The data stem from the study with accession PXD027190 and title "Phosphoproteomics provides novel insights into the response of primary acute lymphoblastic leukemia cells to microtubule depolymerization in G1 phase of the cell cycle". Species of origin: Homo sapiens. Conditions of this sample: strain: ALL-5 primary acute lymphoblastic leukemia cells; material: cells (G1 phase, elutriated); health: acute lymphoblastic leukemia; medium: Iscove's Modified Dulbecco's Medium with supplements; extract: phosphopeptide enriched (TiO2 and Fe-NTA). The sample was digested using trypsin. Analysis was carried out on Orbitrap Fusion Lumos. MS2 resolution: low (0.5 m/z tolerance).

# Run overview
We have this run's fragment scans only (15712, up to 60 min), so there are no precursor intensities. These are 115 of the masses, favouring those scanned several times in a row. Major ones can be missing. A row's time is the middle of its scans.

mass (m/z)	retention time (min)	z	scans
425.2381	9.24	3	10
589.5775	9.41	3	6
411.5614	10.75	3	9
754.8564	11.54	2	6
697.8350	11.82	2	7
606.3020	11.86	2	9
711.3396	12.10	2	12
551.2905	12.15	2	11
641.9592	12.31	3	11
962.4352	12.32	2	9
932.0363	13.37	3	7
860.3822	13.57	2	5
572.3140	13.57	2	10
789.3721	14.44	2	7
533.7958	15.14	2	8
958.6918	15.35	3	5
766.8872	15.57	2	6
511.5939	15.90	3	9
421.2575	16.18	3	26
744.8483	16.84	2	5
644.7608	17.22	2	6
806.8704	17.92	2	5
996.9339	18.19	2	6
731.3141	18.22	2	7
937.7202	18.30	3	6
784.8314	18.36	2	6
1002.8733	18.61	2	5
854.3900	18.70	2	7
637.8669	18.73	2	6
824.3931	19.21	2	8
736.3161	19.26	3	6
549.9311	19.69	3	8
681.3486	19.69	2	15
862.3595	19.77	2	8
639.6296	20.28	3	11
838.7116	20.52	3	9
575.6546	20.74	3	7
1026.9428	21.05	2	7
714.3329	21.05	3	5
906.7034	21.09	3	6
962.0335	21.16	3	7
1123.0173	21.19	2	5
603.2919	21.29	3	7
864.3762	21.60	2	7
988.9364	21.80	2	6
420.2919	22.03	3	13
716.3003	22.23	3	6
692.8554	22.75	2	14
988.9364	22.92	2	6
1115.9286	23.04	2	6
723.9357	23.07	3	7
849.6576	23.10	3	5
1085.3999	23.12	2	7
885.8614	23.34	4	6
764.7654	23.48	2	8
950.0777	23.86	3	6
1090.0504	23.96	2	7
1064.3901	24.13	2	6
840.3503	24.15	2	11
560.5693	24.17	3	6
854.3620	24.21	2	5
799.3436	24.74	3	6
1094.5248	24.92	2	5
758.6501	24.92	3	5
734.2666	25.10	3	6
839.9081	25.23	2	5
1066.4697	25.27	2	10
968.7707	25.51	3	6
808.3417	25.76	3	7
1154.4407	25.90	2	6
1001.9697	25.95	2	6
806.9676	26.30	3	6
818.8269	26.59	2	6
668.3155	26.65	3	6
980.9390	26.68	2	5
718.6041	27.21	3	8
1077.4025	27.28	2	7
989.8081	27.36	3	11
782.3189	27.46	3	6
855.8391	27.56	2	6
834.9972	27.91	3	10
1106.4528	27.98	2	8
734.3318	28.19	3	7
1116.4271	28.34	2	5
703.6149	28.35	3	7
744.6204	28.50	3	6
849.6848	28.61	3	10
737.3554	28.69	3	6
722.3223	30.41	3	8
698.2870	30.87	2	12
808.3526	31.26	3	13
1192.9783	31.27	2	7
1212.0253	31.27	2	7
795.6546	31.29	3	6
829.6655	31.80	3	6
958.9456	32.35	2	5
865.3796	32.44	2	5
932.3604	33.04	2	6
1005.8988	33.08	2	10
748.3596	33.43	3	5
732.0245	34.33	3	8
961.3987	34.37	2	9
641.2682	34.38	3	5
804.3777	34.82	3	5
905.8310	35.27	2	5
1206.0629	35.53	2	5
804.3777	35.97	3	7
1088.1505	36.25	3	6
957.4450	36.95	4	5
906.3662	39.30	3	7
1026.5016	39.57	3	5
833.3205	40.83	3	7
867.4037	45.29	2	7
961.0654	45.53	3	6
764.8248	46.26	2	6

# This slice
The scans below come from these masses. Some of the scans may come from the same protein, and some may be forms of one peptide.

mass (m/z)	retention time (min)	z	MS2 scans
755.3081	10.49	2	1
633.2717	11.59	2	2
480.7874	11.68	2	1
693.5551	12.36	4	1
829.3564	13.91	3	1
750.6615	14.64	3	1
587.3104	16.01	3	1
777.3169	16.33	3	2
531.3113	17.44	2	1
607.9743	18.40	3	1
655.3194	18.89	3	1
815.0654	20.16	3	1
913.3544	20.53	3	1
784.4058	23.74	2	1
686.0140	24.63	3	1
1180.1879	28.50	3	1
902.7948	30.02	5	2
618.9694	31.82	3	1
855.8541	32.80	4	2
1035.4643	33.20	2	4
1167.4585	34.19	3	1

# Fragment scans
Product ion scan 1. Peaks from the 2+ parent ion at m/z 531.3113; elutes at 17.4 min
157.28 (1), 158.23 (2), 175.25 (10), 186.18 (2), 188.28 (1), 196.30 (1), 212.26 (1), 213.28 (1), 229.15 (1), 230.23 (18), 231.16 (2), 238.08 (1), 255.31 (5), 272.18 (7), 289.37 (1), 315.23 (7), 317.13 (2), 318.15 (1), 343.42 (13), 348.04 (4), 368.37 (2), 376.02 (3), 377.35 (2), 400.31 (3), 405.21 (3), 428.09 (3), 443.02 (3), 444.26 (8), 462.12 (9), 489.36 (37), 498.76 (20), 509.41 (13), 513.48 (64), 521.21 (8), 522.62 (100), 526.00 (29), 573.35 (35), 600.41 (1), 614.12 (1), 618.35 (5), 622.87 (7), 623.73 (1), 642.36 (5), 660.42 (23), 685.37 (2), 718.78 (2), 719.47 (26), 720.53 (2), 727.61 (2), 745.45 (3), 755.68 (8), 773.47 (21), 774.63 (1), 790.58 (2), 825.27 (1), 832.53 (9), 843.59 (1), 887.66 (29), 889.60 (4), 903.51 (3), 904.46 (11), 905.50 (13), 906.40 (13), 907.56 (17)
Peptide: (+229.16)-LTESINR
Reliability: very high
Protein: DNA replication licensing factor MCM3 (MCM3, P25205)
Peaks accounted for: y1 at 175.25, y2-NH3 at 272.18, a1 at 315.23, b1 at 343.42, b2 at 444.26, y4 at 489.36, precursor-H2O++ at 522.62, b3 at 573.35, y5 at 618.35, b4-H2O at 642.36, b4 at 660.42, y6 at 719.47, y6 isotope at 720.53, a5 at 745.45, b5-H2O at 755.68, b5 at 773.47, b5 isotope at 774.63, b6 at 887.66

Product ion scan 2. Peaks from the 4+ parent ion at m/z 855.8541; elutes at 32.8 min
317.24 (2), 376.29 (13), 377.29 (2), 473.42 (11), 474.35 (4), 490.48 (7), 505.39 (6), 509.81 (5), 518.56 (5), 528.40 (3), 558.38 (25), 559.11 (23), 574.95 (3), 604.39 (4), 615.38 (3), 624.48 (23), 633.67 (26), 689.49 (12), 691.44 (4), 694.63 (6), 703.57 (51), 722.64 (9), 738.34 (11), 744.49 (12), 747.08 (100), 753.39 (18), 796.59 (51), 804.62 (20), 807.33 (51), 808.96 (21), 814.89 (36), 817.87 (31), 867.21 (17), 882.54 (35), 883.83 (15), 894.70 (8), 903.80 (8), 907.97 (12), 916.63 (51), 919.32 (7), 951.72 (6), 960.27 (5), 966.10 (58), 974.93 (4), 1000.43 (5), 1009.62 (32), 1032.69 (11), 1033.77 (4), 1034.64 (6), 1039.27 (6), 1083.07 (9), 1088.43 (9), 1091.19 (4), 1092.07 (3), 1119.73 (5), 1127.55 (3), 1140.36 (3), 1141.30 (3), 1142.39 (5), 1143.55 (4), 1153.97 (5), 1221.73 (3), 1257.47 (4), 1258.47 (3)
Peptide: (+229.16)-DGDSYDPYDFS(+79.97)DTEEEMPQVHT(+79.97)PK(+229.16)
Reliability: low
Other contenders: (+229.16)-DGDSYDPYDFSDT(+79.97)EEEMPQVHT(+79.97)PK(+229.16) [low]
The doubt is over which residue is modified.
Protein: DNA replication licensing factor MCM3 (MCM3, P25205)
Peaks accounted for (top candidate): a1 at 317.24, y1 at 376.29, y1 isotope at 377.29, y2 at 473.42, y2 isotope at 474.35, y7++ at 558.38, y8-H3PO4++ at 574.95, b4 at 604.39, y17+++ at 814.89, y11++ at 817.87, b6 at 882.54, b13++ at 894.70, y13-H2O++ at 916.63, y14-H3PO4++ at 960.27, b16-H3PO4++ at 1039.27, y16-H3PO4++ at 1091.19, y16++ at 1140.36, b8 at 1142.39, b8 isotope at 1143.55

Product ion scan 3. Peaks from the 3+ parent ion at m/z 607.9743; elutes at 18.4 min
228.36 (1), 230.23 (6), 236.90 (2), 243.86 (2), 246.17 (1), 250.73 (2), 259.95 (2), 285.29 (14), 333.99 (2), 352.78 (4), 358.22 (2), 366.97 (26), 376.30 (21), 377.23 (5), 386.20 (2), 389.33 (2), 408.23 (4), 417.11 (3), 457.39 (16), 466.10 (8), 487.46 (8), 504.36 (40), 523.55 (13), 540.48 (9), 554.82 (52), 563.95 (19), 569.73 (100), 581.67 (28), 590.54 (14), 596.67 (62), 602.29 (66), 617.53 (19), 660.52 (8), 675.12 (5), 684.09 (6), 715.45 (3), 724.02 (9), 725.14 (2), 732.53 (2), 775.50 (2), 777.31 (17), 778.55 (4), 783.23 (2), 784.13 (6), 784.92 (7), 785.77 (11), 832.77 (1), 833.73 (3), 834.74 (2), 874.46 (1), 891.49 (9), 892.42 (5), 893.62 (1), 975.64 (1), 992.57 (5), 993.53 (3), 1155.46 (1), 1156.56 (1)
Peptide: (+229.16)-RNS(+79.97)YTNC(+57.02)LQK(+229.16)
Reliability: very high
Protein: Ras-responsive element-binding protein 1 (RREB1, Q92766)
Peaks accounted for: b2++ at 250.73, b3-H3PO4++ at 285.29, b4-H3PO4++ at 366.97, y1 at 376.30, y1 isotope at 377.23, y4++ at 389.33, b5-H3PO4++ at 417.11, b5-H2O++ at 457.39, b5++ at 466.10, y2 at 504.36, b6++ at 523.55, precursor-H2O+++ at 602.29, y3 at 617.53, b9-H3PO4++ at 675.12, b9++ at 724.02, b4-H3PO4 at 732.53, y4 at 777.31, y5 at 891.49, y5 isotope at 892.42, y6 at 992.57, y6 isotope at 993.53

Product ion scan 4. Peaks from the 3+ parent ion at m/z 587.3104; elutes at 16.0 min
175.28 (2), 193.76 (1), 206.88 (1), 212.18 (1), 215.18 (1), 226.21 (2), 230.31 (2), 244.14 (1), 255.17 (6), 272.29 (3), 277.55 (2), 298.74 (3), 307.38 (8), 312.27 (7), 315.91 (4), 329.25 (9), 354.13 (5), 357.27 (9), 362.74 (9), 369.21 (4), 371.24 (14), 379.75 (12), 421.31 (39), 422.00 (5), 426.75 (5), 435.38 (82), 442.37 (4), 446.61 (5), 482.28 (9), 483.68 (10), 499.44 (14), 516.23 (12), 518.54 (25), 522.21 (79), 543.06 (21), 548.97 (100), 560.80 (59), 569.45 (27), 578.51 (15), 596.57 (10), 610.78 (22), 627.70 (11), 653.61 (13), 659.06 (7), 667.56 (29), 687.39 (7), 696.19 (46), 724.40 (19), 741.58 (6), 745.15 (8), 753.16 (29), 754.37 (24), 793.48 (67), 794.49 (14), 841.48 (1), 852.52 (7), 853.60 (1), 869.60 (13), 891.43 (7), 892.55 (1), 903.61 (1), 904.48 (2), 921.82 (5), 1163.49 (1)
Peptide: (+229.16)-RLNQQPS(+79.97)QGLGPR
Reliability: very high
Protein: Guanine nucleotide-binding protein-like 1 (GNL1, P36915)
Peaks accounted for: y1 at 175.28, y2-NH3 at 255.17, y2 at 272.29, b3++ at 307.38, y3-NH3 at 312.27, y3 at 329.25, b4++ at 371.24, b5++ at 435.38, y4 at 442.37, y8++ at 446.61, y5 or b2 at 499.44, b7-H3PO4++ at 518.54, b3-NH3 at 596.57, b10-H3PO4++ at 667.56, b11-H3PO4++ at 696.19, b4 at 741.58, b12++ at 793.48, b5-NH3 at 852.52, b5-NH3 isotope at 853.60, b5 at 869.60, y8 at 891.43, y8 isotope at 892.55

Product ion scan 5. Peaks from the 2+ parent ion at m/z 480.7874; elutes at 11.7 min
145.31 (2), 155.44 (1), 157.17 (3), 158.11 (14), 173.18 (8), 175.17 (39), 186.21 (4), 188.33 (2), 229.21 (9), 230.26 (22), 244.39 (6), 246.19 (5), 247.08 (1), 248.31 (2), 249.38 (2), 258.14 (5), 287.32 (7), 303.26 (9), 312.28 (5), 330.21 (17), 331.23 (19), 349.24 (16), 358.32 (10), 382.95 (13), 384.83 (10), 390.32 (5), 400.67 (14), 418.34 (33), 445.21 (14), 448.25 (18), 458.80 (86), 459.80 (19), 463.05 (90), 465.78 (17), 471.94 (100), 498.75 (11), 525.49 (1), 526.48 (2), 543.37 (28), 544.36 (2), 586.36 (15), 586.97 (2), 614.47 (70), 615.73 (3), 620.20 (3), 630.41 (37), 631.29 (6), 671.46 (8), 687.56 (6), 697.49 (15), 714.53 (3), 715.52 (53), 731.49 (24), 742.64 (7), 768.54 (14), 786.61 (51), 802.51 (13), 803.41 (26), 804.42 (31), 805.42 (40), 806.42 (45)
Peptide: (+229.16)-TSPVTAR
Reliability: very high
Protein: DNA replication licensing factor MCM3 (MCM3, P25205)
Peaks accounted for: y1-H2O at 157.17, y1-NH3 at 158.11, y1 at 175.17, y2-NH3 at 229.21, y2 at 246.19, a1 at 303.26, y3-NH3 at 330.21, b1 at 331.23, a2 at 390.32, b2 at 418.34, precursor-H2O++ at 471.94, y5-NH3 at 526.48, y5 at 543.37, y5 isotope at 544.36, b4 at 614.47, y6 at 630.41, y6 isotope at 631.29, a5 at 687.56, b5-H2O at 697.49, b5 at 715.52, b6-H2O at 768.54, b6 at 786.61

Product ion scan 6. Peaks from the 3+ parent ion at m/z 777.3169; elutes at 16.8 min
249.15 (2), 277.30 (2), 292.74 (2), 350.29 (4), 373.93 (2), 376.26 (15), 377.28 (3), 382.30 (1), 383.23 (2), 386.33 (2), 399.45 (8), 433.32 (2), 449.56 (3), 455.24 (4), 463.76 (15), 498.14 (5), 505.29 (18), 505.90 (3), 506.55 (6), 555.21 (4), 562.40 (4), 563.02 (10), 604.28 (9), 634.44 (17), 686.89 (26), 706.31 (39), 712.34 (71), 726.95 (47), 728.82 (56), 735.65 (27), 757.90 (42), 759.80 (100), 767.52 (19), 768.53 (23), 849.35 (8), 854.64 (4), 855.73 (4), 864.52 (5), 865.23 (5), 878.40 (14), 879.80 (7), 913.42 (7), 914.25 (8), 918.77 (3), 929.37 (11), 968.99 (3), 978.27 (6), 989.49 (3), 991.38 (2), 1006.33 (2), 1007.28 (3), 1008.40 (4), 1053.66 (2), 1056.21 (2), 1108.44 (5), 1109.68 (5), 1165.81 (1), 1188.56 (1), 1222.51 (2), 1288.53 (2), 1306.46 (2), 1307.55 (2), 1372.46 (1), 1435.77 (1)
Peptide: (+229.16)-RS(+79.97)EDES(+79.97)ETEDEEEK(+229.16)
Reliability: very high
Protein: DNA replication licensing factor MCM3 (MCM3, P25205)
Peaks accounted for: b3-H3PO4++ at 292.74, b4-H3PO4++ at 350.29, y1 at 376.26, y1 isotope at 377.28, b1 at 386.33, b4++ at 399.45, b2-H3PO4 at 455.24, b5++ at 463.76, b6-H3PO4++ at 498.14, y2 at 505.29, b7-H3PO4++ at 563.02, y3 at 634.44, b9++ at 726.95, b10-H3PO4++ at 735.65, y10++ at 767.52, b12-H3PO4++ at 864.52, y5 at 878.40, b12++ at 913.42, b13-H2O++ at 968.99, y6-H2O at 989.49, y6 at 1007.28, y7 at 1108.44, b7 at 1222.51

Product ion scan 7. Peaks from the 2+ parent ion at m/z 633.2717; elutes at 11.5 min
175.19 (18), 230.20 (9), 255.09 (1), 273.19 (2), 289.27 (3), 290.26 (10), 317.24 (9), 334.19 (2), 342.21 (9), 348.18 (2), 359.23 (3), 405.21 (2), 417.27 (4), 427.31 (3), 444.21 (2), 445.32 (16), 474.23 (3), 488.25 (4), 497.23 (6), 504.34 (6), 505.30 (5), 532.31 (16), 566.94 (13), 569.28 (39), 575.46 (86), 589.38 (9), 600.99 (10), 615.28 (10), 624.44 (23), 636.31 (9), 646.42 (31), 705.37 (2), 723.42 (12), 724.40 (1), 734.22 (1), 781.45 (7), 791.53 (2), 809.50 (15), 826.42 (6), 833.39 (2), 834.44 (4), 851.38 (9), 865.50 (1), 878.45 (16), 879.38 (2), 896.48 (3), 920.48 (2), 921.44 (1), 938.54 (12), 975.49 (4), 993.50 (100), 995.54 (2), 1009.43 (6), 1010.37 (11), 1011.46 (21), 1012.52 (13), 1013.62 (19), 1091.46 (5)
Peptide: (+229.16)-SQSGGYS(+79.97)DR
Reliability: very high
Protein: Cold-inducible RNA-binding protein (CIRBP, Q14011)
Peaks accounted for: y1 at 175.19, y2-NH3 at 273.19, a1 at 289.27, y2 at 290.26, b1 at 317.24, y3-H3PO4 at 359.23, a2 at 417.27, b2-H2O at 427.31, b2 at 445.32, a3 at 504.34, b3 at 532.31, b4 at 589.38, precursor-H2O++ at 624.44, y6-H3PO4 at 636.31, b5 at 646.42, y7-H3PO4 at 723.42, y7-H3PO4 isotope at 724.40, a6 at 781.45, b6 at 809.50, y8-H3PO4 at 851.38, b7-H3PO4 at 878.45, b7-H3PO4 isotope at 879.38, b8-H3PO4 at 993.50, b8 at 1091.46

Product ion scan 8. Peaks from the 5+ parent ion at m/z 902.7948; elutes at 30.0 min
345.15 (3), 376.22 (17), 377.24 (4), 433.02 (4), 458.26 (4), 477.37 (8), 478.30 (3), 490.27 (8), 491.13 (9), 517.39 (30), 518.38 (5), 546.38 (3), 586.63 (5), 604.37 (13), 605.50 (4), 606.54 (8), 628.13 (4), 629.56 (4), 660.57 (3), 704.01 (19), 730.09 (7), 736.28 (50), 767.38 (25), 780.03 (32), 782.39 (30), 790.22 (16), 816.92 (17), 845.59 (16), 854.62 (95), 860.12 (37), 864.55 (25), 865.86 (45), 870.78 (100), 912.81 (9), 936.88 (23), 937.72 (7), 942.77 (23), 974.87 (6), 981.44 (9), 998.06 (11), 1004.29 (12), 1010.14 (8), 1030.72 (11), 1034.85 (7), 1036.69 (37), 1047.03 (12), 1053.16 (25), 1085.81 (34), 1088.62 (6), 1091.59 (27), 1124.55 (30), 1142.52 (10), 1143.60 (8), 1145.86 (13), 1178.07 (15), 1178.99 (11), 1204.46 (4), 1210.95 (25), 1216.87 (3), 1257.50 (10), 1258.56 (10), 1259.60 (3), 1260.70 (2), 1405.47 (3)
Peptide: (+229.16)-DGDSYDPYDFS(+79.97)DTEEEMPQVHT(+79.97)PK(+229.16)TADSQETK(+229.16)
Reliability: very low
Other contenders: (+229.16)-DGDSYDPYDFSDTEEEMPQVHT(+79.97)PK(+229.16)TADS(+79.97)QETK(+229.16) [very low]; (+229.16)-DGDSYDPYDFS(+79.97)DTEEEMPQVHTPK(+229.16)TADS(+79.97)QETK(+229.16) [very low]; (+229.16)-DGDSYDPYDFSDT(+79.97)EEEMPQVHT(+79.97)PK(+229.16)TADSQETK(+229.16) [very low]
The doubt is over which residue is modified.
Protein: DNA replication licensing factor MCM3 (MCM3, P25205), if the peptide is right
Peaks accounted for (top candidate): b1 at 345.15, y1 at 376.22, y1 isotope at 377.24, y2 at 477.37, y2 isotope at 478.30, b3 at 517.39, b3 isotope at 518.38, b4 at 604.37, b4 isotope at 605.50, y3 at 606.54, b5 at 767.38, b6-H2O at 864.55, y18+++ at 865.86, y8-NH3 at 1091.59, b8-H2O at 1124.55, b8 at 1142.52, b8 isotope at 1143.60, y25+++ at 1178.07, b9 at 1257.50

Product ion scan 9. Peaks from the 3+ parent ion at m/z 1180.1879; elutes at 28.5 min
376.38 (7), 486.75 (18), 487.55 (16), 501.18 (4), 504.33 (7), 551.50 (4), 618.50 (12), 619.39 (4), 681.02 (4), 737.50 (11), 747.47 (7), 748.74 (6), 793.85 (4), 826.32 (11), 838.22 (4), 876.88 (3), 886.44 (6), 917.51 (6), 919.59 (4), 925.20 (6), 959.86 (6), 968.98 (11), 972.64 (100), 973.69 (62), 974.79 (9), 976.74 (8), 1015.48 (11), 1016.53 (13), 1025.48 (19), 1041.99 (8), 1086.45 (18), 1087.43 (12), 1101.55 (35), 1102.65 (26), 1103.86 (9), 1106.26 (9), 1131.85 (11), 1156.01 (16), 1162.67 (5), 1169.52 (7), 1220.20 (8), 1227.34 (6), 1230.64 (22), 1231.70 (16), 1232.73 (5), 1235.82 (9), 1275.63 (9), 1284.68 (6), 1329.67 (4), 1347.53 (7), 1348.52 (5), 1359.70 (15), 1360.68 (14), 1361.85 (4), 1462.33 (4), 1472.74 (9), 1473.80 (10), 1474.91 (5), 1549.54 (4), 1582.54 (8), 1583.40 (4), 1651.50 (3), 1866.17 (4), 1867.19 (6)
Peptide: (+229.16)-SIS(+79.97)C(+57.02)EEATC(+57.02)SDTSESILEEEPQENQK(+229.16)
Reliability: moderate
Other contenders: (+229.16)-S(+79.97)ISC(+57.02)EEATC(+57.02)SDTSESILEEEPQENQK(+229.16) [very low]
The doubt is over which residue is modified.
Protein: Unconventional prefoldin RPB5 interactor 1 (URI1, O94763)
Peaks accounted for (top candidate): y1 at 376.38, y6++ at 486.75, y2 at 504.33, y7++ at 551.50, y3 at 618.50, y3 isotope at 619.39, y4 at 747.47, b5 at 886.44, b6-H3PO4 at 917.51, y6 at 972.64, y6 isotope at 973.69, b6 at 1015.48, b7 at 1086.45, b7 isotope at 1087.43, y7 at 1101.55, y7 isotope at 1102.65, b18-H3PO4++ at 1106.26, b8-H2O at 1169.52, y19++ at 1227.34, y8 at 1230.64, y8 isotope at 1231.70, b9 at 1347.53, b9 isotope at 1348.52, y9 at 1359.70, y9 isotope at 1360.68, y10 at 1472.74, y10 isotope at 1473.80, b11 at 1549.54

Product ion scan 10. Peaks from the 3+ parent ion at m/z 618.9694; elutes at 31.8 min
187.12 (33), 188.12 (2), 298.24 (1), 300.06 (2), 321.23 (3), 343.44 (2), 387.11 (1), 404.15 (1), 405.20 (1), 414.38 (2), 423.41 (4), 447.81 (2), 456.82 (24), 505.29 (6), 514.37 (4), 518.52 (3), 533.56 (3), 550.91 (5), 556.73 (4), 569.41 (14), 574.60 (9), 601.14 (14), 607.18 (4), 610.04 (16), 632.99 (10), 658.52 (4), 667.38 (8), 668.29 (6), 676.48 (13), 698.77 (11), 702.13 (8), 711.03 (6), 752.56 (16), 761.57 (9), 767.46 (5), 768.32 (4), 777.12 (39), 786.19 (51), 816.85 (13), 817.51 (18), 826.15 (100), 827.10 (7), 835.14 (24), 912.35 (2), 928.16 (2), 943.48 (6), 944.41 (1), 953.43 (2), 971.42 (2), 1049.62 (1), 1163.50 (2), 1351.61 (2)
Peptide: (+229.16)-LIIES(+79.97)PSNTSSTEPA
Reliability: moderate
Other contenders: (+229.16)-LIIESPS(+79.97)NTSSTEPA [very low]
The doubt is over which residue is modified.
Protein: Coilin (COIL, P38432)
Peaks accounted for (top candidate): y2 at 187.12, b1 at 343.44, b8-H3PO4++ at 533.56, b3 at 569.41, b9++ at 632.99, b10-H2O++ at 667.38, b10++ at 676.48, b4 at 698.77, b11-H2O++ at 711.03, b12-H2O++ at 761.57, b5-H3PO4 at 767.46, b13-H3PO4++ at 786.19, b13-H2O++ at 826.15, b13++ at 835.14, b7 at 1049.62

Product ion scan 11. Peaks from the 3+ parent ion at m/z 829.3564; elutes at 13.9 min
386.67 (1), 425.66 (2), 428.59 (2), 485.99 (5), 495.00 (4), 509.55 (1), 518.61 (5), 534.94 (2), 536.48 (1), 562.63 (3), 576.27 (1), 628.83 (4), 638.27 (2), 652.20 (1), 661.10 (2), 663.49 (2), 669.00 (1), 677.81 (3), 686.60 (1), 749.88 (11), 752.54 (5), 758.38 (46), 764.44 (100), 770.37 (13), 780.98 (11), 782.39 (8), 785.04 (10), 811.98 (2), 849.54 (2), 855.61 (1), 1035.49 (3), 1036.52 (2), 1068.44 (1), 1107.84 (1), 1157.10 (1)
Peptide: (+229.16)-REEQT(+79.97)DTS(+79.97)DGESVTHHIR
Reliability: moderate
Other contenders: (+229.16)-REEQTDT(+79.97)S(+79.97)DGESVTHHIR [very low]; (+229.16)-REEQT(+79.97)DT(+79.97)SDGESVTHHIR [very low]
The doubt is over which residue is modified.
Protein: Guanine nucleotide-binding protein-like 1 (GNL1, P36915)
Peaks accounted for (top candidate): b6-H3PO4++ at 485.99, y9++ at 518.61, b6++ at 534.94, y4 at 562.63, y5 at 663.49, y13-H2O++ at 758.38, b11-H3PO4++ at 770.37, y7 at 849.54, y9 at 1035.49, y9 isotope at 1036.52

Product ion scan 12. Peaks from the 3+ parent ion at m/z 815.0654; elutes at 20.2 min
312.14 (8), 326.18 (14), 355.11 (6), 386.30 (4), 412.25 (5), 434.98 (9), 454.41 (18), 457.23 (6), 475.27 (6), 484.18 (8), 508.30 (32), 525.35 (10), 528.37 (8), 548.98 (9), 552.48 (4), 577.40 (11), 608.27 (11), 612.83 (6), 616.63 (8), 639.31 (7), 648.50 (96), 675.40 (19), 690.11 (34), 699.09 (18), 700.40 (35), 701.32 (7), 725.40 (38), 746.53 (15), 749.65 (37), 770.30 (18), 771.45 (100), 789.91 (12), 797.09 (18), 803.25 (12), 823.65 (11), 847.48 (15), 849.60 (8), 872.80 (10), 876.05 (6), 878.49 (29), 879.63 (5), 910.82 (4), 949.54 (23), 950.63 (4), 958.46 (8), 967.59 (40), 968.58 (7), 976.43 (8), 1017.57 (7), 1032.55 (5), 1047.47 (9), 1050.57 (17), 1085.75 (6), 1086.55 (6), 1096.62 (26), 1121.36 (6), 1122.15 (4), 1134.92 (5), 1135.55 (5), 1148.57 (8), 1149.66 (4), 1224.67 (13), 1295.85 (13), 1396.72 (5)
Peptide: (+229.16)-QVAGDAPVEQATAETAS(+79.97)PVHR
Reliability: very high
Protein: Ras-responsive element-binding protein 1 (RREB1, Q92766)
Peaks accounted for: y2 at 312.14, b7++ at 434.98, b2 at 457.23, y9-H3PO4++ at 475.27, y4 at 508.30, b3 at 528.37, b9++ at 548.98, y5-H3PO4 at 577.40, b10++ at 612.83, b11++ at 648.50, y5 at 675.40, b12-H2O++ or y13-H3PO4++ at 690.11, b12++ at 699.09, b5 at 700.40, b5 isotope at 701.32, b13-H2O++ at 725.40, b6 at 771.45, b14-H2O++ at 789.91, y16-H3PO4++ at 823.65, y7 at 847.48, b15++ at 849.60, y16++ at 872.80, b16-H2O++ at 876.05, y8-H3PO4 at 878.49, y8-H3PO4 isotope at 879.63, y9-H3PO4 or b8-H2O at 949.54, y18++ or y8-H2O at 958.46, b8 at 967.59, y8 at 976.43, y9 at 1047.47, y10-H3PO4 at 1050.57, b20-H3PO4++ at 1086.55, b9 at 1096.62, y10 at 1148.57, y10 isotope at 1149.66, b10 at 1224.67, b11 at 1295.85, b12 at 1396.72

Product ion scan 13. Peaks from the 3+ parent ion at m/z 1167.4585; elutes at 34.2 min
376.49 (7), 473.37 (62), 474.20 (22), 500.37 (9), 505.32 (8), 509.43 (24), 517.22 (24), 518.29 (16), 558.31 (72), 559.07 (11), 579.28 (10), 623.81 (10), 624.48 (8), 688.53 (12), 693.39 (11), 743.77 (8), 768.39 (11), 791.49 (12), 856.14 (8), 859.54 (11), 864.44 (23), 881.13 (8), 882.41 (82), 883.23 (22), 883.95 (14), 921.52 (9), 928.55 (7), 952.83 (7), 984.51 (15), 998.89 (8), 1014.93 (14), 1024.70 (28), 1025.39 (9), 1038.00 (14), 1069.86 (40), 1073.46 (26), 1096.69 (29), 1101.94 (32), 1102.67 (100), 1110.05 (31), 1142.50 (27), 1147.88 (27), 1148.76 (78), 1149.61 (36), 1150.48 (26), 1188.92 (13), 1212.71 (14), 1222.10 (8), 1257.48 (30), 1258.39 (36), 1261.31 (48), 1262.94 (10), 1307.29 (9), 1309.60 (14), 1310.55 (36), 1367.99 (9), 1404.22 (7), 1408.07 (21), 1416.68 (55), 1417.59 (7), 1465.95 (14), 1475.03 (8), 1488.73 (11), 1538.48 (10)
Peptide: (+229.16)-DGDSYDPYDFS(+79.97)DT(+79.97)EEEMPQVHT(+79.97)PK(+229.16)
Reliability: high
Protein: DNA replication licensing factor MCM3 (MCM3, P25205)
Peaks accounted for: y1 at 376.49, y2 at 473.37, y2 isotope at 474.20, y7-H3PO4++ at 509.43, b3 at 517.22, y7++ at 558.31, y8++ at 623.81, y9++ at 688.53, y4-H3PO4 at 693.39, y11-H3PO4++ at 768.39, y4 at 791.49, b6-H2O at 864.44, b6 at 882.41, b6 isotope at 883.23, b14++ at 998.89, y15-H3PO4++ at 1073.46, b8 at 1142.50, y8-H3PO4 at 1148.76, y8-H3PO4 isotope at 1149.61, y17-H3PO4++ at 1212.71, b9 at 1257.48, y17++ or y18-H3PO4++ at 1261.31, y19++ at 1367.99

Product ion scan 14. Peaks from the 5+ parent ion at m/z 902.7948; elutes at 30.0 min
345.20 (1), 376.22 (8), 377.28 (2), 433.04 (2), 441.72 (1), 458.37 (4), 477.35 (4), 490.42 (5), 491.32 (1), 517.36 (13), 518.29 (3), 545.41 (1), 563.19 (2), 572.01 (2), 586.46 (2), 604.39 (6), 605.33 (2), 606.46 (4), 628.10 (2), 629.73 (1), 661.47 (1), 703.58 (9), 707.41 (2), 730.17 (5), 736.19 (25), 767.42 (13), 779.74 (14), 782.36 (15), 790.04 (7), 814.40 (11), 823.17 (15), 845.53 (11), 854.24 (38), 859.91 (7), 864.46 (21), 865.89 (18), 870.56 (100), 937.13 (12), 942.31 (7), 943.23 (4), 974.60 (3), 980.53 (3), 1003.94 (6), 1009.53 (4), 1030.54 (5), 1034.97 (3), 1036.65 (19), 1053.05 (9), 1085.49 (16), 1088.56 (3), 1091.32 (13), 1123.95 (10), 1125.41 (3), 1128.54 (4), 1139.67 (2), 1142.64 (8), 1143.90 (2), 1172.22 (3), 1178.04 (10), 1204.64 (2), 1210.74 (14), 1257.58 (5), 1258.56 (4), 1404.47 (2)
Peptide: (+229.16)-DGDSYDPYDFSDTEEEMPQVHT(+79.97)PK(+229.16)TADS(+79.97)QETK(+229.16)
Reliability: very low
Other contenders: (+229.16)-DGDSYDPYDFS(+79.97)DTEEEMPQVHT(+79.97)PK(+229.16)TADSQETK(+229.16) [very low]; (+229.16)-DGDSYDPYDFS(+79.97)DTEEEMPQVHTPK(+229.16)TADS(+79.97)QETK(+229.16) [very low]; (+229.16)-DGDSYDPYDFSDTEEEMPQVHT(+79.97)PK(+229.16)T(+79.97)ADSQETK(+229.16) [very low]
The doubt is over which residue is modified.
Protein: DNA replication licensing factor MCM3 (MCM3, P25205), if the peptide is right
Peaks accounted for (top candidate): y1 at 376.22, y1 isotope at 377.28, y2 at 477.35, b3 at 517.36, b3 isotope at 518.29, b4 at 604.39, b4 isotope at 605.33, y3 at 606.46, b5 at 767.42, b13++ or a6 at 854.24, b6-H2O at 864.46, y23+++ at 1085.49, y24+++ at 1123.95, b8 at 1142.64, b9 at 1257.58, b9 isotope at 1258.56

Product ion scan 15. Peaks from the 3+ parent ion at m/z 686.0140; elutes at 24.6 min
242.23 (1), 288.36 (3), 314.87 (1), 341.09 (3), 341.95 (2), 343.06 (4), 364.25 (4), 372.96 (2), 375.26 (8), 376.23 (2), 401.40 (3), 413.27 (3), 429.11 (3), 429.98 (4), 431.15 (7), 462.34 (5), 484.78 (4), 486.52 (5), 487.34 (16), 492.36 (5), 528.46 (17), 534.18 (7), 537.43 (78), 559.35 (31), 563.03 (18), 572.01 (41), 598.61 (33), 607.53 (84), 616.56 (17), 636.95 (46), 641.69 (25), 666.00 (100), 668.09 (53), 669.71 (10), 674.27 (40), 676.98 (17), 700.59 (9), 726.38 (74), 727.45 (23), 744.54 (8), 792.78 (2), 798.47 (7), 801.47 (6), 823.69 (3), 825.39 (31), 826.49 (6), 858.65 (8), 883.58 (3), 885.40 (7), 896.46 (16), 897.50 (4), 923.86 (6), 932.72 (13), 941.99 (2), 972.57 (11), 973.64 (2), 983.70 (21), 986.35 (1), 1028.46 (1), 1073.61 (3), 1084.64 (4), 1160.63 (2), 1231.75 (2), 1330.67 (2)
Peptide: (+229.16)-SAVSIGGGNTSAVS(+79.97)PSSIR
Reliability: very high
Protein: Zinc finger MYM-type protein 6 (ZMYM6, O95789)
Peaks accounted for: y2 at 288.36, y6-H3PO4++ at 314.87, y3 at 375.26, y3 isotope at 376.23, y7++ at 413.27, y4 at 462.34, b3 at 487.34, y9++ at 492.36, b10-H2O++ at 528.46, b10++ at 537.43, y5 at 559.35, b11-H2O++ at 572.01, b12-H2O++ at 607.53, b12++ at 616.56, b13++ at 666.00, b14-H3PO4++ at 700.59, y6 at 726.38, b6 at 744.54, y8-H3PO4 at 798.47, b7 at 801.47, y7 at 825.39, y7 isotope at 826.49, b8 at 858.65, y8 at 896.46, y8 isotope at 897.50, b18-H2O++ at 932.72, b9 at 972.57, b9 isotope at 973.64, b10 at 1073.61, y10 at 1084.64, b11 at 1160.63, b12 at 1231.75, b13 at 1330.67

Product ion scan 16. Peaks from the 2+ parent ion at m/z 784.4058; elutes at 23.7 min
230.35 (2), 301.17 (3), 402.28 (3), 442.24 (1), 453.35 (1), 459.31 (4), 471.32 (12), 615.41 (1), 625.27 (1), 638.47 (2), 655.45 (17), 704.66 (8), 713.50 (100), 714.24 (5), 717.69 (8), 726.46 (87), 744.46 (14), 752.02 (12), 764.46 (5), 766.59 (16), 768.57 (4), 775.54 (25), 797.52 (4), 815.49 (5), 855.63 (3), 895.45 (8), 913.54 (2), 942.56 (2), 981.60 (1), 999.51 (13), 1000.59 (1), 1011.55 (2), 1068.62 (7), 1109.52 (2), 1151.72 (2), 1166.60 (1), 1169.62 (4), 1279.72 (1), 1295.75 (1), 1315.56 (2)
Peptide: (+229.16)-ATS(+79.97)GSSLPVGINR
Reliability: low
Other contenders: (+229.16)-ATSGS(+79.97)SLPVGINR [very low]; (+229.16)-AT(+79.97)SGSSLPVGINR [very low]
The doubt is over which residue is modified.
Protein: Rap guanine nucleotide exchange factor 1 (RAPGEF1, Q13905)
Peaks accounted for (top candidate): b1 at 301.17, y4 at 459.31, b3-H3PO4 at 471.32, b5-H3PO4 at 615.41, y6-NH3 at 638.47, y6 at 655.45, b5 at 713.50, y7 at 768.57, precursor-H2O++ at 775.54, b7-H3PO4 at 815.49, y8 at 855.63, b7-H2O at 895.45, b7 at 913.54, y10-H2O at 981.60, y10 at 999.51, y10 isotope at 1000.59, b9-H3PO4 at 1011.55, b9 at 1109.52, y12-H3PO4 at 1169.62, b11 at 1279.72, b12-H3PO4 at 1295.75

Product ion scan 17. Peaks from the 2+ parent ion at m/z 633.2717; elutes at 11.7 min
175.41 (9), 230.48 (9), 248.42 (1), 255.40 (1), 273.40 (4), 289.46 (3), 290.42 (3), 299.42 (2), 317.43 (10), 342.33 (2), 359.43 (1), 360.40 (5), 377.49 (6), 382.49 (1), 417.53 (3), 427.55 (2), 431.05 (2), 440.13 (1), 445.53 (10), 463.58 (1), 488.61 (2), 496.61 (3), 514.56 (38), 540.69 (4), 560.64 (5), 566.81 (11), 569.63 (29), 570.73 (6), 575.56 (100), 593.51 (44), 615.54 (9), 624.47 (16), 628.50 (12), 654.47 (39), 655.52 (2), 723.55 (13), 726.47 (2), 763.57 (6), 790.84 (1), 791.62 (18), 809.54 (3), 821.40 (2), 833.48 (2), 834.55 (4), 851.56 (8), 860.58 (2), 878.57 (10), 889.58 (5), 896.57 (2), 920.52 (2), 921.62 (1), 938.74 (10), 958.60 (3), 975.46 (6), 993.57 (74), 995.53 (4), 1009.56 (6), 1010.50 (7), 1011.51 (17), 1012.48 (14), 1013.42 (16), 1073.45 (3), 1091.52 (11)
Same precursor as scan 7 and at about the same time. A modification may sit on another residue here, which would move the fragments between the two sites. Shared peaks include scan 7's b1, b2, b8, y1 and y2.
Peptide: (+229.16)-SQS(+79.97)GGYSDR
Reliability: very high
Protein: Cold-inducible RNA-binding protein (CIRBP, Q14011)
Peaks accounted for: y1 at 175.41, y2-NH3 at 273.40, a1 at 289.46, y2 at 290.42, b1 at 317.43, y3-NH3 at 360.40, y3 at 377.49, a2 at 417.53, b2-H2O at 427.55, b2 at 445.53, b3-H3PO4 at 514.56, precursor-H2O++ at 624.47, b5-H3PO4 at 628.50, y6 at 654.47, y6 isotope at 655.52, y7-H3PO4 at 723.55, b5 at 726.47, b6-H3PO4 at 791.62, y7 at 821.40, y8-H3PO4 at 851.56, b7-H3PO4 at 878.57, b6 at 889.58, b7-H2O at 958.60, b8-H3PO4 at 993.57, b8-H2O at 1073.45, b8 at 1091.52

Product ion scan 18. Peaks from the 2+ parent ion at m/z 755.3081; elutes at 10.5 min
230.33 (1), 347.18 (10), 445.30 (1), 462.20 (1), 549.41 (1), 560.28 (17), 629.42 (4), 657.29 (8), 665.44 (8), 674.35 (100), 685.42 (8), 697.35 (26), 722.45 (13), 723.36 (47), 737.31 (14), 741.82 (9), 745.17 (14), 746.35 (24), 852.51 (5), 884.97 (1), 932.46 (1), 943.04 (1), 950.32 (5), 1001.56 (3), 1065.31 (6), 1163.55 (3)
Peptide: (+229.16)-SQDSM(+15.99)S(+79.97)SDTAR
Reliability: low
Other contenders: (+229.16)-SQDS(+79.97)M(+15.99)SSDTAR [low]
The doubt is over which residue is modified.
Protein: DNA replication licensing factor MCM3 (MCM3, P25205)
Peaks accounted for (top candidate): y3 at 347.18, b2 at 445.30, y4 at 462.20, b3 at 560.28, b4-H2O at 629.42, precursor-H2O++ at 746.35, y8-H3PO4 at 852.51, y9 at 1065.31, b8 at 1163.55

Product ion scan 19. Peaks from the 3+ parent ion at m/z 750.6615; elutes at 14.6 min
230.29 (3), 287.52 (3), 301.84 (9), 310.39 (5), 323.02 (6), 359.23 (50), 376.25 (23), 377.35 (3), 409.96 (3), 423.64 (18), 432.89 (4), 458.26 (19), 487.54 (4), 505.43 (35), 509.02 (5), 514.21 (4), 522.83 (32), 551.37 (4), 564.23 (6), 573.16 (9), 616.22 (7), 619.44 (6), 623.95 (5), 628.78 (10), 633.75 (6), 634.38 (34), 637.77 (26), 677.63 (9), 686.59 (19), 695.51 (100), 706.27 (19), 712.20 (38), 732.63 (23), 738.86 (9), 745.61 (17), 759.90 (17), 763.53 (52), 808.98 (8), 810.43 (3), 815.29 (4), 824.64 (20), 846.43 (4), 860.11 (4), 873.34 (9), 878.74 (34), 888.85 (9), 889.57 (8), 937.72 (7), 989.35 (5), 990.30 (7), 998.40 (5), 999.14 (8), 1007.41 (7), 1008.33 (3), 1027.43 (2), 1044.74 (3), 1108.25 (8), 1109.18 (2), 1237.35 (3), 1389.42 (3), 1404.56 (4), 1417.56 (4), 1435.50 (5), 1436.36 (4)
Compared with scan 6, the neutral mass is about 79.97 Da lighter. Recurring here: scan 6's y1, y2, y3, y5 and y6. Shifted by that mass, divided by the ion's charge: that scan's b4++ to 359.23, b5++ to 423.64, b9++ to 686.59, b12++ to 873.34.
Peptide: (+229.16)-RSEDES(+79.97)ETEDEEEK(+229.16)
Reliability: very high
Protein: DNA replication licensing factor MCM3 (MCM3, P25205)
Peaks accounted for: b3++ at 301.84, b4++ at 359.23, y1 at 376.25, y1 isotope at 377.35, b5++ at 423.64, b6-H3PO4++ at 458.26, y2-H2O at 487.54, y2 at 505.43, b7-H3PO4++ at 522.83, b8-H3PO4++ at 573.16, y8++ at 619.44, y3 at 634.38, b9-H3PO4++ at 637.77, b9++ at 686.59, b10-H3PO4++ at 695.51, y4-H2O at 745.61, b11-H3PO4++ at 759.90, y4 at 763.53, b11++ at 808.98, b12-H3PO4++ at 824.64, b5 at 846.43, b12++ at 873.34, y5 at 878.74, b13-H3PO4++ at 888.85, y6 at 1007.41, y6 isotope at 1008.33, y9 at 1404.56

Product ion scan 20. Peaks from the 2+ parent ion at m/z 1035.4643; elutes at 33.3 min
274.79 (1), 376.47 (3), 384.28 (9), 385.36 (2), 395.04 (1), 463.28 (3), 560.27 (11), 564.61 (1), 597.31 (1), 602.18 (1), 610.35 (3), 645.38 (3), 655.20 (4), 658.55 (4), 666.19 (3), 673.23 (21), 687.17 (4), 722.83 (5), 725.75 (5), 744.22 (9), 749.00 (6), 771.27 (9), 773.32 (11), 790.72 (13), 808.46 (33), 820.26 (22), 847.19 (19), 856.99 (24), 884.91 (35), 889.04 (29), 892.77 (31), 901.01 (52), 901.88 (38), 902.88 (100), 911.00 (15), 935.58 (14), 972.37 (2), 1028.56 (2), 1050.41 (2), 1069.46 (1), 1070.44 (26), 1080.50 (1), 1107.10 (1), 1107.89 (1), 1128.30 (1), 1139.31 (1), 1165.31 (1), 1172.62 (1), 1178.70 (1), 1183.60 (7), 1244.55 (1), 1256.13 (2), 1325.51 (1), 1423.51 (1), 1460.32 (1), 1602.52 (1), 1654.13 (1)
Peptide: unassigned

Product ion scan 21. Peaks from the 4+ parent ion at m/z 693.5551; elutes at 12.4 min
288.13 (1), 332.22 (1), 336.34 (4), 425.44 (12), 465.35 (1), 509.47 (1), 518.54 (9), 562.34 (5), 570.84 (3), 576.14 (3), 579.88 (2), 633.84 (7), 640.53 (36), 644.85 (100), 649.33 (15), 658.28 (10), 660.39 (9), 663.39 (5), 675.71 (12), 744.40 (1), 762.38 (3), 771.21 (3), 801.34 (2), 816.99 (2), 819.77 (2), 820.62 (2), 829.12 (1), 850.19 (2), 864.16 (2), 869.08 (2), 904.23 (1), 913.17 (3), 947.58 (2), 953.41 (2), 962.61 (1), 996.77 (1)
Peptide: (+229.16)-ERREEQT(+79.97)DTS(+79.97)DGESVTHHIR
Reliability: very low
Other contenders: (+229.16)-ERREEQTDT(+79.97)S(+79.97)DGESVTHHIR [very low]; (+229.16)-ERREEQTDTS(+79.97)DGES(+79.97)VTHHIR [very low]; (+229.16)-ERREEQT(+79.97)DT(+79.97)SDGESVTHHIR [very low]
The doubt is over which residue is modified.
Protein: Guanine nucleotide-binding protein-like 1 (GNL1, P36915)
Peaks accounted for (top candidate): b3++ at 336.34, y3 or y7++ at 425.44, y9++ at 518.54, y4 at 562.34, b7-H3PO4++ at 570.84, y10++ at 576.14, y16+++ at 658.28, y5 at 663.39, b11++ at 869.08

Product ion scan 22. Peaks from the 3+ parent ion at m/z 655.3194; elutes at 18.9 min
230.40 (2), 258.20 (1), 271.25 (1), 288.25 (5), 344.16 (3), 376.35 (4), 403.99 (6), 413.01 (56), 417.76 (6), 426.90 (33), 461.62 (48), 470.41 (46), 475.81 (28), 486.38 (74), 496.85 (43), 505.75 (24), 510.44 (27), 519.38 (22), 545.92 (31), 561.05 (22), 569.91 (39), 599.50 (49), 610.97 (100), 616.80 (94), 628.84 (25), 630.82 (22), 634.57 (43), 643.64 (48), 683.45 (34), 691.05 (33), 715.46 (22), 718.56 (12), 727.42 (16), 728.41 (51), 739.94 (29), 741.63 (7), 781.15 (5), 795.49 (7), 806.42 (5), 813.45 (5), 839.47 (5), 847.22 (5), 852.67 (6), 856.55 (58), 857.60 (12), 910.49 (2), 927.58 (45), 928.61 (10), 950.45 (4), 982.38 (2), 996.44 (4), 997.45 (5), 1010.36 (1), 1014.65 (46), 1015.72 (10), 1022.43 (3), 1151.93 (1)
Peptide: (+229.16)-NS(+79.97)TGSGHSAQELPTIR
Reliability: moderate
Other contenders: (+229.16)-NSTGS(+79.97)GHSAQELPTIR [very low]; (+229.16)-NST(+79.97)GSGHSAQELPTIR [very low]
The doubt is over which residue is modified.
Protein: Unconventional prefoldin RPB5 interactor 1 (URI1, O94763)
Peaks accounted for (top candidate): y2 at 288.25, b1 at 344.16, b7-H3PO4++ at 426.90, b8-H3PO4++ at 470.41, b7++ at 475.81, y4 at 486.38, b9-H3PO4++ at 505.75, b8-H2O++ at 510.44, b8++ at 519.38, b9-H2O++ at 545.92, b10-H3PO4++ at 569.91, y5 at 599.50, b11-H3PO4++ at 634.57, b11++ at 683.45, b12-H3PO4++ at 691.05, b6-H3PO4 at 715.46, y14-H2O++ at 718.56, y14++ at 727.42, y6 at 728.41, b6-H2O at 795.49, b6 at 813.45, y7 at 856.55, y7 isotope at 857.60, y8-NH3 at 910.49, y8 at 927.58, y8 isotope at 928.61, b7 at 950.45, y9 at 1014.65, y9 isotope at 1015.72

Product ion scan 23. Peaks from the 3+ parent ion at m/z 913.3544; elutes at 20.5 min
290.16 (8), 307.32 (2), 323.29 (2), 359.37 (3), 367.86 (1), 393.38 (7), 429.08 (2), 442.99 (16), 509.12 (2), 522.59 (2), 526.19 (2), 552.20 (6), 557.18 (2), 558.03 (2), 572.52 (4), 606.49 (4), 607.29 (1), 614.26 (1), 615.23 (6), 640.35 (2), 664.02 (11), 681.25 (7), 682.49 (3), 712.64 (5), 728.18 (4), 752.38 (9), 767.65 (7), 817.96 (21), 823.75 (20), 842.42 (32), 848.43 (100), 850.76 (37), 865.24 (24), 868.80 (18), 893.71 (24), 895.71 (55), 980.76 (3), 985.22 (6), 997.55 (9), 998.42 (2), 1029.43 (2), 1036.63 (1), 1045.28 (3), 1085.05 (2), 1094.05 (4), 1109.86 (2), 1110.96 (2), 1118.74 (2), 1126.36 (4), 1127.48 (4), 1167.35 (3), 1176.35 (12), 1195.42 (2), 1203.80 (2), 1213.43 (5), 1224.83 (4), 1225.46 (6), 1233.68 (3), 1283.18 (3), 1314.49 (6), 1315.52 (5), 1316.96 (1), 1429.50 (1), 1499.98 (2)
Peptide: (+229.16)-S(+79.97)RENSVC(+57.02)S(+79.97)DTSESSAAEFDDR
Reliability: low
Other contenders: (+229.16)-SRENS(+79.97)VC(+57.02)S(+79.97)DTSESSAAEFDDR [low]
The doubt is over which residue is modified.
Protein: Unconventional prefoldin RPB5 interactor 1 (URI1, O94763)
Peaks accounted for (top candidate): y2 at 290.16, b5-H3PO4++ at 393.38, b6-H3PO4++ at 442.99, y4 at 552.20, b8-H3PO4++ at 606.49, b9-H3PO4++ at 664.02, y5 at 681.25, y6 at 752.38, b5-H2O at 865.24, b16-H3PO4++ at 980.76, y9 at 997.55, y9 isotope at 998.42, b17-H3PO4++ at 1045.28, b18-H3PO4++ at 1118.74, y10 at 1126.36, b18++ at 1167.35, b19-H3PO4++ at 1176.35, y11 at 1213.43, b19++ at 1224.83, b20-H3PO4++ at 1233.68, y12 at 1314.49, y12 isotope at 1315.52, y13 at 1429.50

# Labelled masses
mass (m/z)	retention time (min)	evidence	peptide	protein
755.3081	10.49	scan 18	(+229.16)-SQDSM(+15.99)S(+79.97)SDTAR (site uncertain)	MCM3
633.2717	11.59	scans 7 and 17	(+229.16)-SQSGGYS(+79.97)DR	CIRBP
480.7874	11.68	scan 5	(+229.16)-TSPVTAR	MCM3
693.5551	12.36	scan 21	(+229.16)-ERREEQT(+79.97)DTS(+79.97)DGESVTHHIR (site uncertain)	GNL1
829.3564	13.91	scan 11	(+229.16)-REEQT(+79.97)DTS(+79.97)DGESVTHHIR (site uncertain)	GNL1
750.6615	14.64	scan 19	(+229.16)-RSEDES(+79.97)ETEDEEEK(+229.16)	MCM3
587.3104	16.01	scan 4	(+229.16)-RLNQQPS(+79.97)QGLGPR	GNL1
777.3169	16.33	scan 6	(+229.16)-RS(+79.97)EDES(+79.97)ETEDEEEK(+229.16)	MCM3
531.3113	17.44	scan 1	(+229.16)-LTESINR	MCM3
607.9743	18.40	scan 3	(+229.16)-RNS(+79.97)YTNC(+57.02)LQK(+229.16)	RREB1
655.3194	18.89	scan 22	(+229.16)-NS(+79.97)TGSGHSAQELPTIR (site uncertain)	URI1
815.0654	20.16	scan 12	(+229.16)-QVAGDAPVEQATAETAS(+79.97)PVHR	RREB1
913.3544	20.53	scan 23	(+229.16)-S(+79.97)RENSVC(+57.02)S(+79.97)DTSESSAAEFDDR (site uncertain)	URI1
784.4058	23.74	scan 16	(+229.16)-ATS(+79.97)GSSLPVGINR (site uncertain)	RAPGEF1
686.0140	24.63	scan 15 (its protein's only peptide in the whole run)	(+229.16)-SAVSIGGGNTSAVS(+79.97)PSSIR	ZMYM6 (rests on one peptide)
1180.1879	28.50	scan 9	(+229.16)-SIS(+79.97)C(+57.02)EEATC(+57.02)SDTSESILEEEPQENQK(+229.16) (site uncertain)	URI1
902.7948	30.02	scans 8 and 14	(+229.16)-DGDSYDPYDFS(+79.97)DTEEEMPQVHT(+79.97)PK(+229.16)TADSQETK(+229.16) (only a guess)	MCM3, if the peptide is right
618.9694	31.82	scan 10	(+229.16)-LIIES(+79.97)PSNTSSTEPA (site uncertain)	COIL
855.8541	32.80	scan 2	(+229.16)-DGDSYDPYDFS(+79.97)DTEEEMPQVHT(+79.97)PK(+229.16) (site uncertain)	MCM3
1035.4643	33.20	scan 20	unassigned	-
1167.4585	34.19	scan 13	(+229.16)-DGDSYDPYDFS(+79.97)DT(+79.97)EEEMPQVHT(+79.97)PK(+229.16)	MCM3

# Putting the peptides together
- Scans 1, 2, 5, 6, 13, 18 and 19: 5 peptides of DNA replication licensing factor MCM3 (MCM3, P25205). These scans cover residues 599-616, 667-680, 701-724 and 768-774 of its 808 residues. Scans 8 and 14 may belong here too.
- Scans 3 and 12: 2 peptides of Ras-responsive element-binding protein 1 (RREB1, Q92766). These scans cover residues 1236-1245 and 1304-1324 of its 1687 residues.
- Scans 4, 11 and 21: 3 peptides of Guanine nucleotide-binding protein-like 1 (GNL1, P36915). These scans cover residues 42-74 of its 607 residues.
- Scans 9, 22 and 23: 3 peptides of Unconventional prefoldin RPB5 interactor 1 (URI1, O94763). These scans cover residues 371-386, 414-434 and 440-465 of its 535 residues.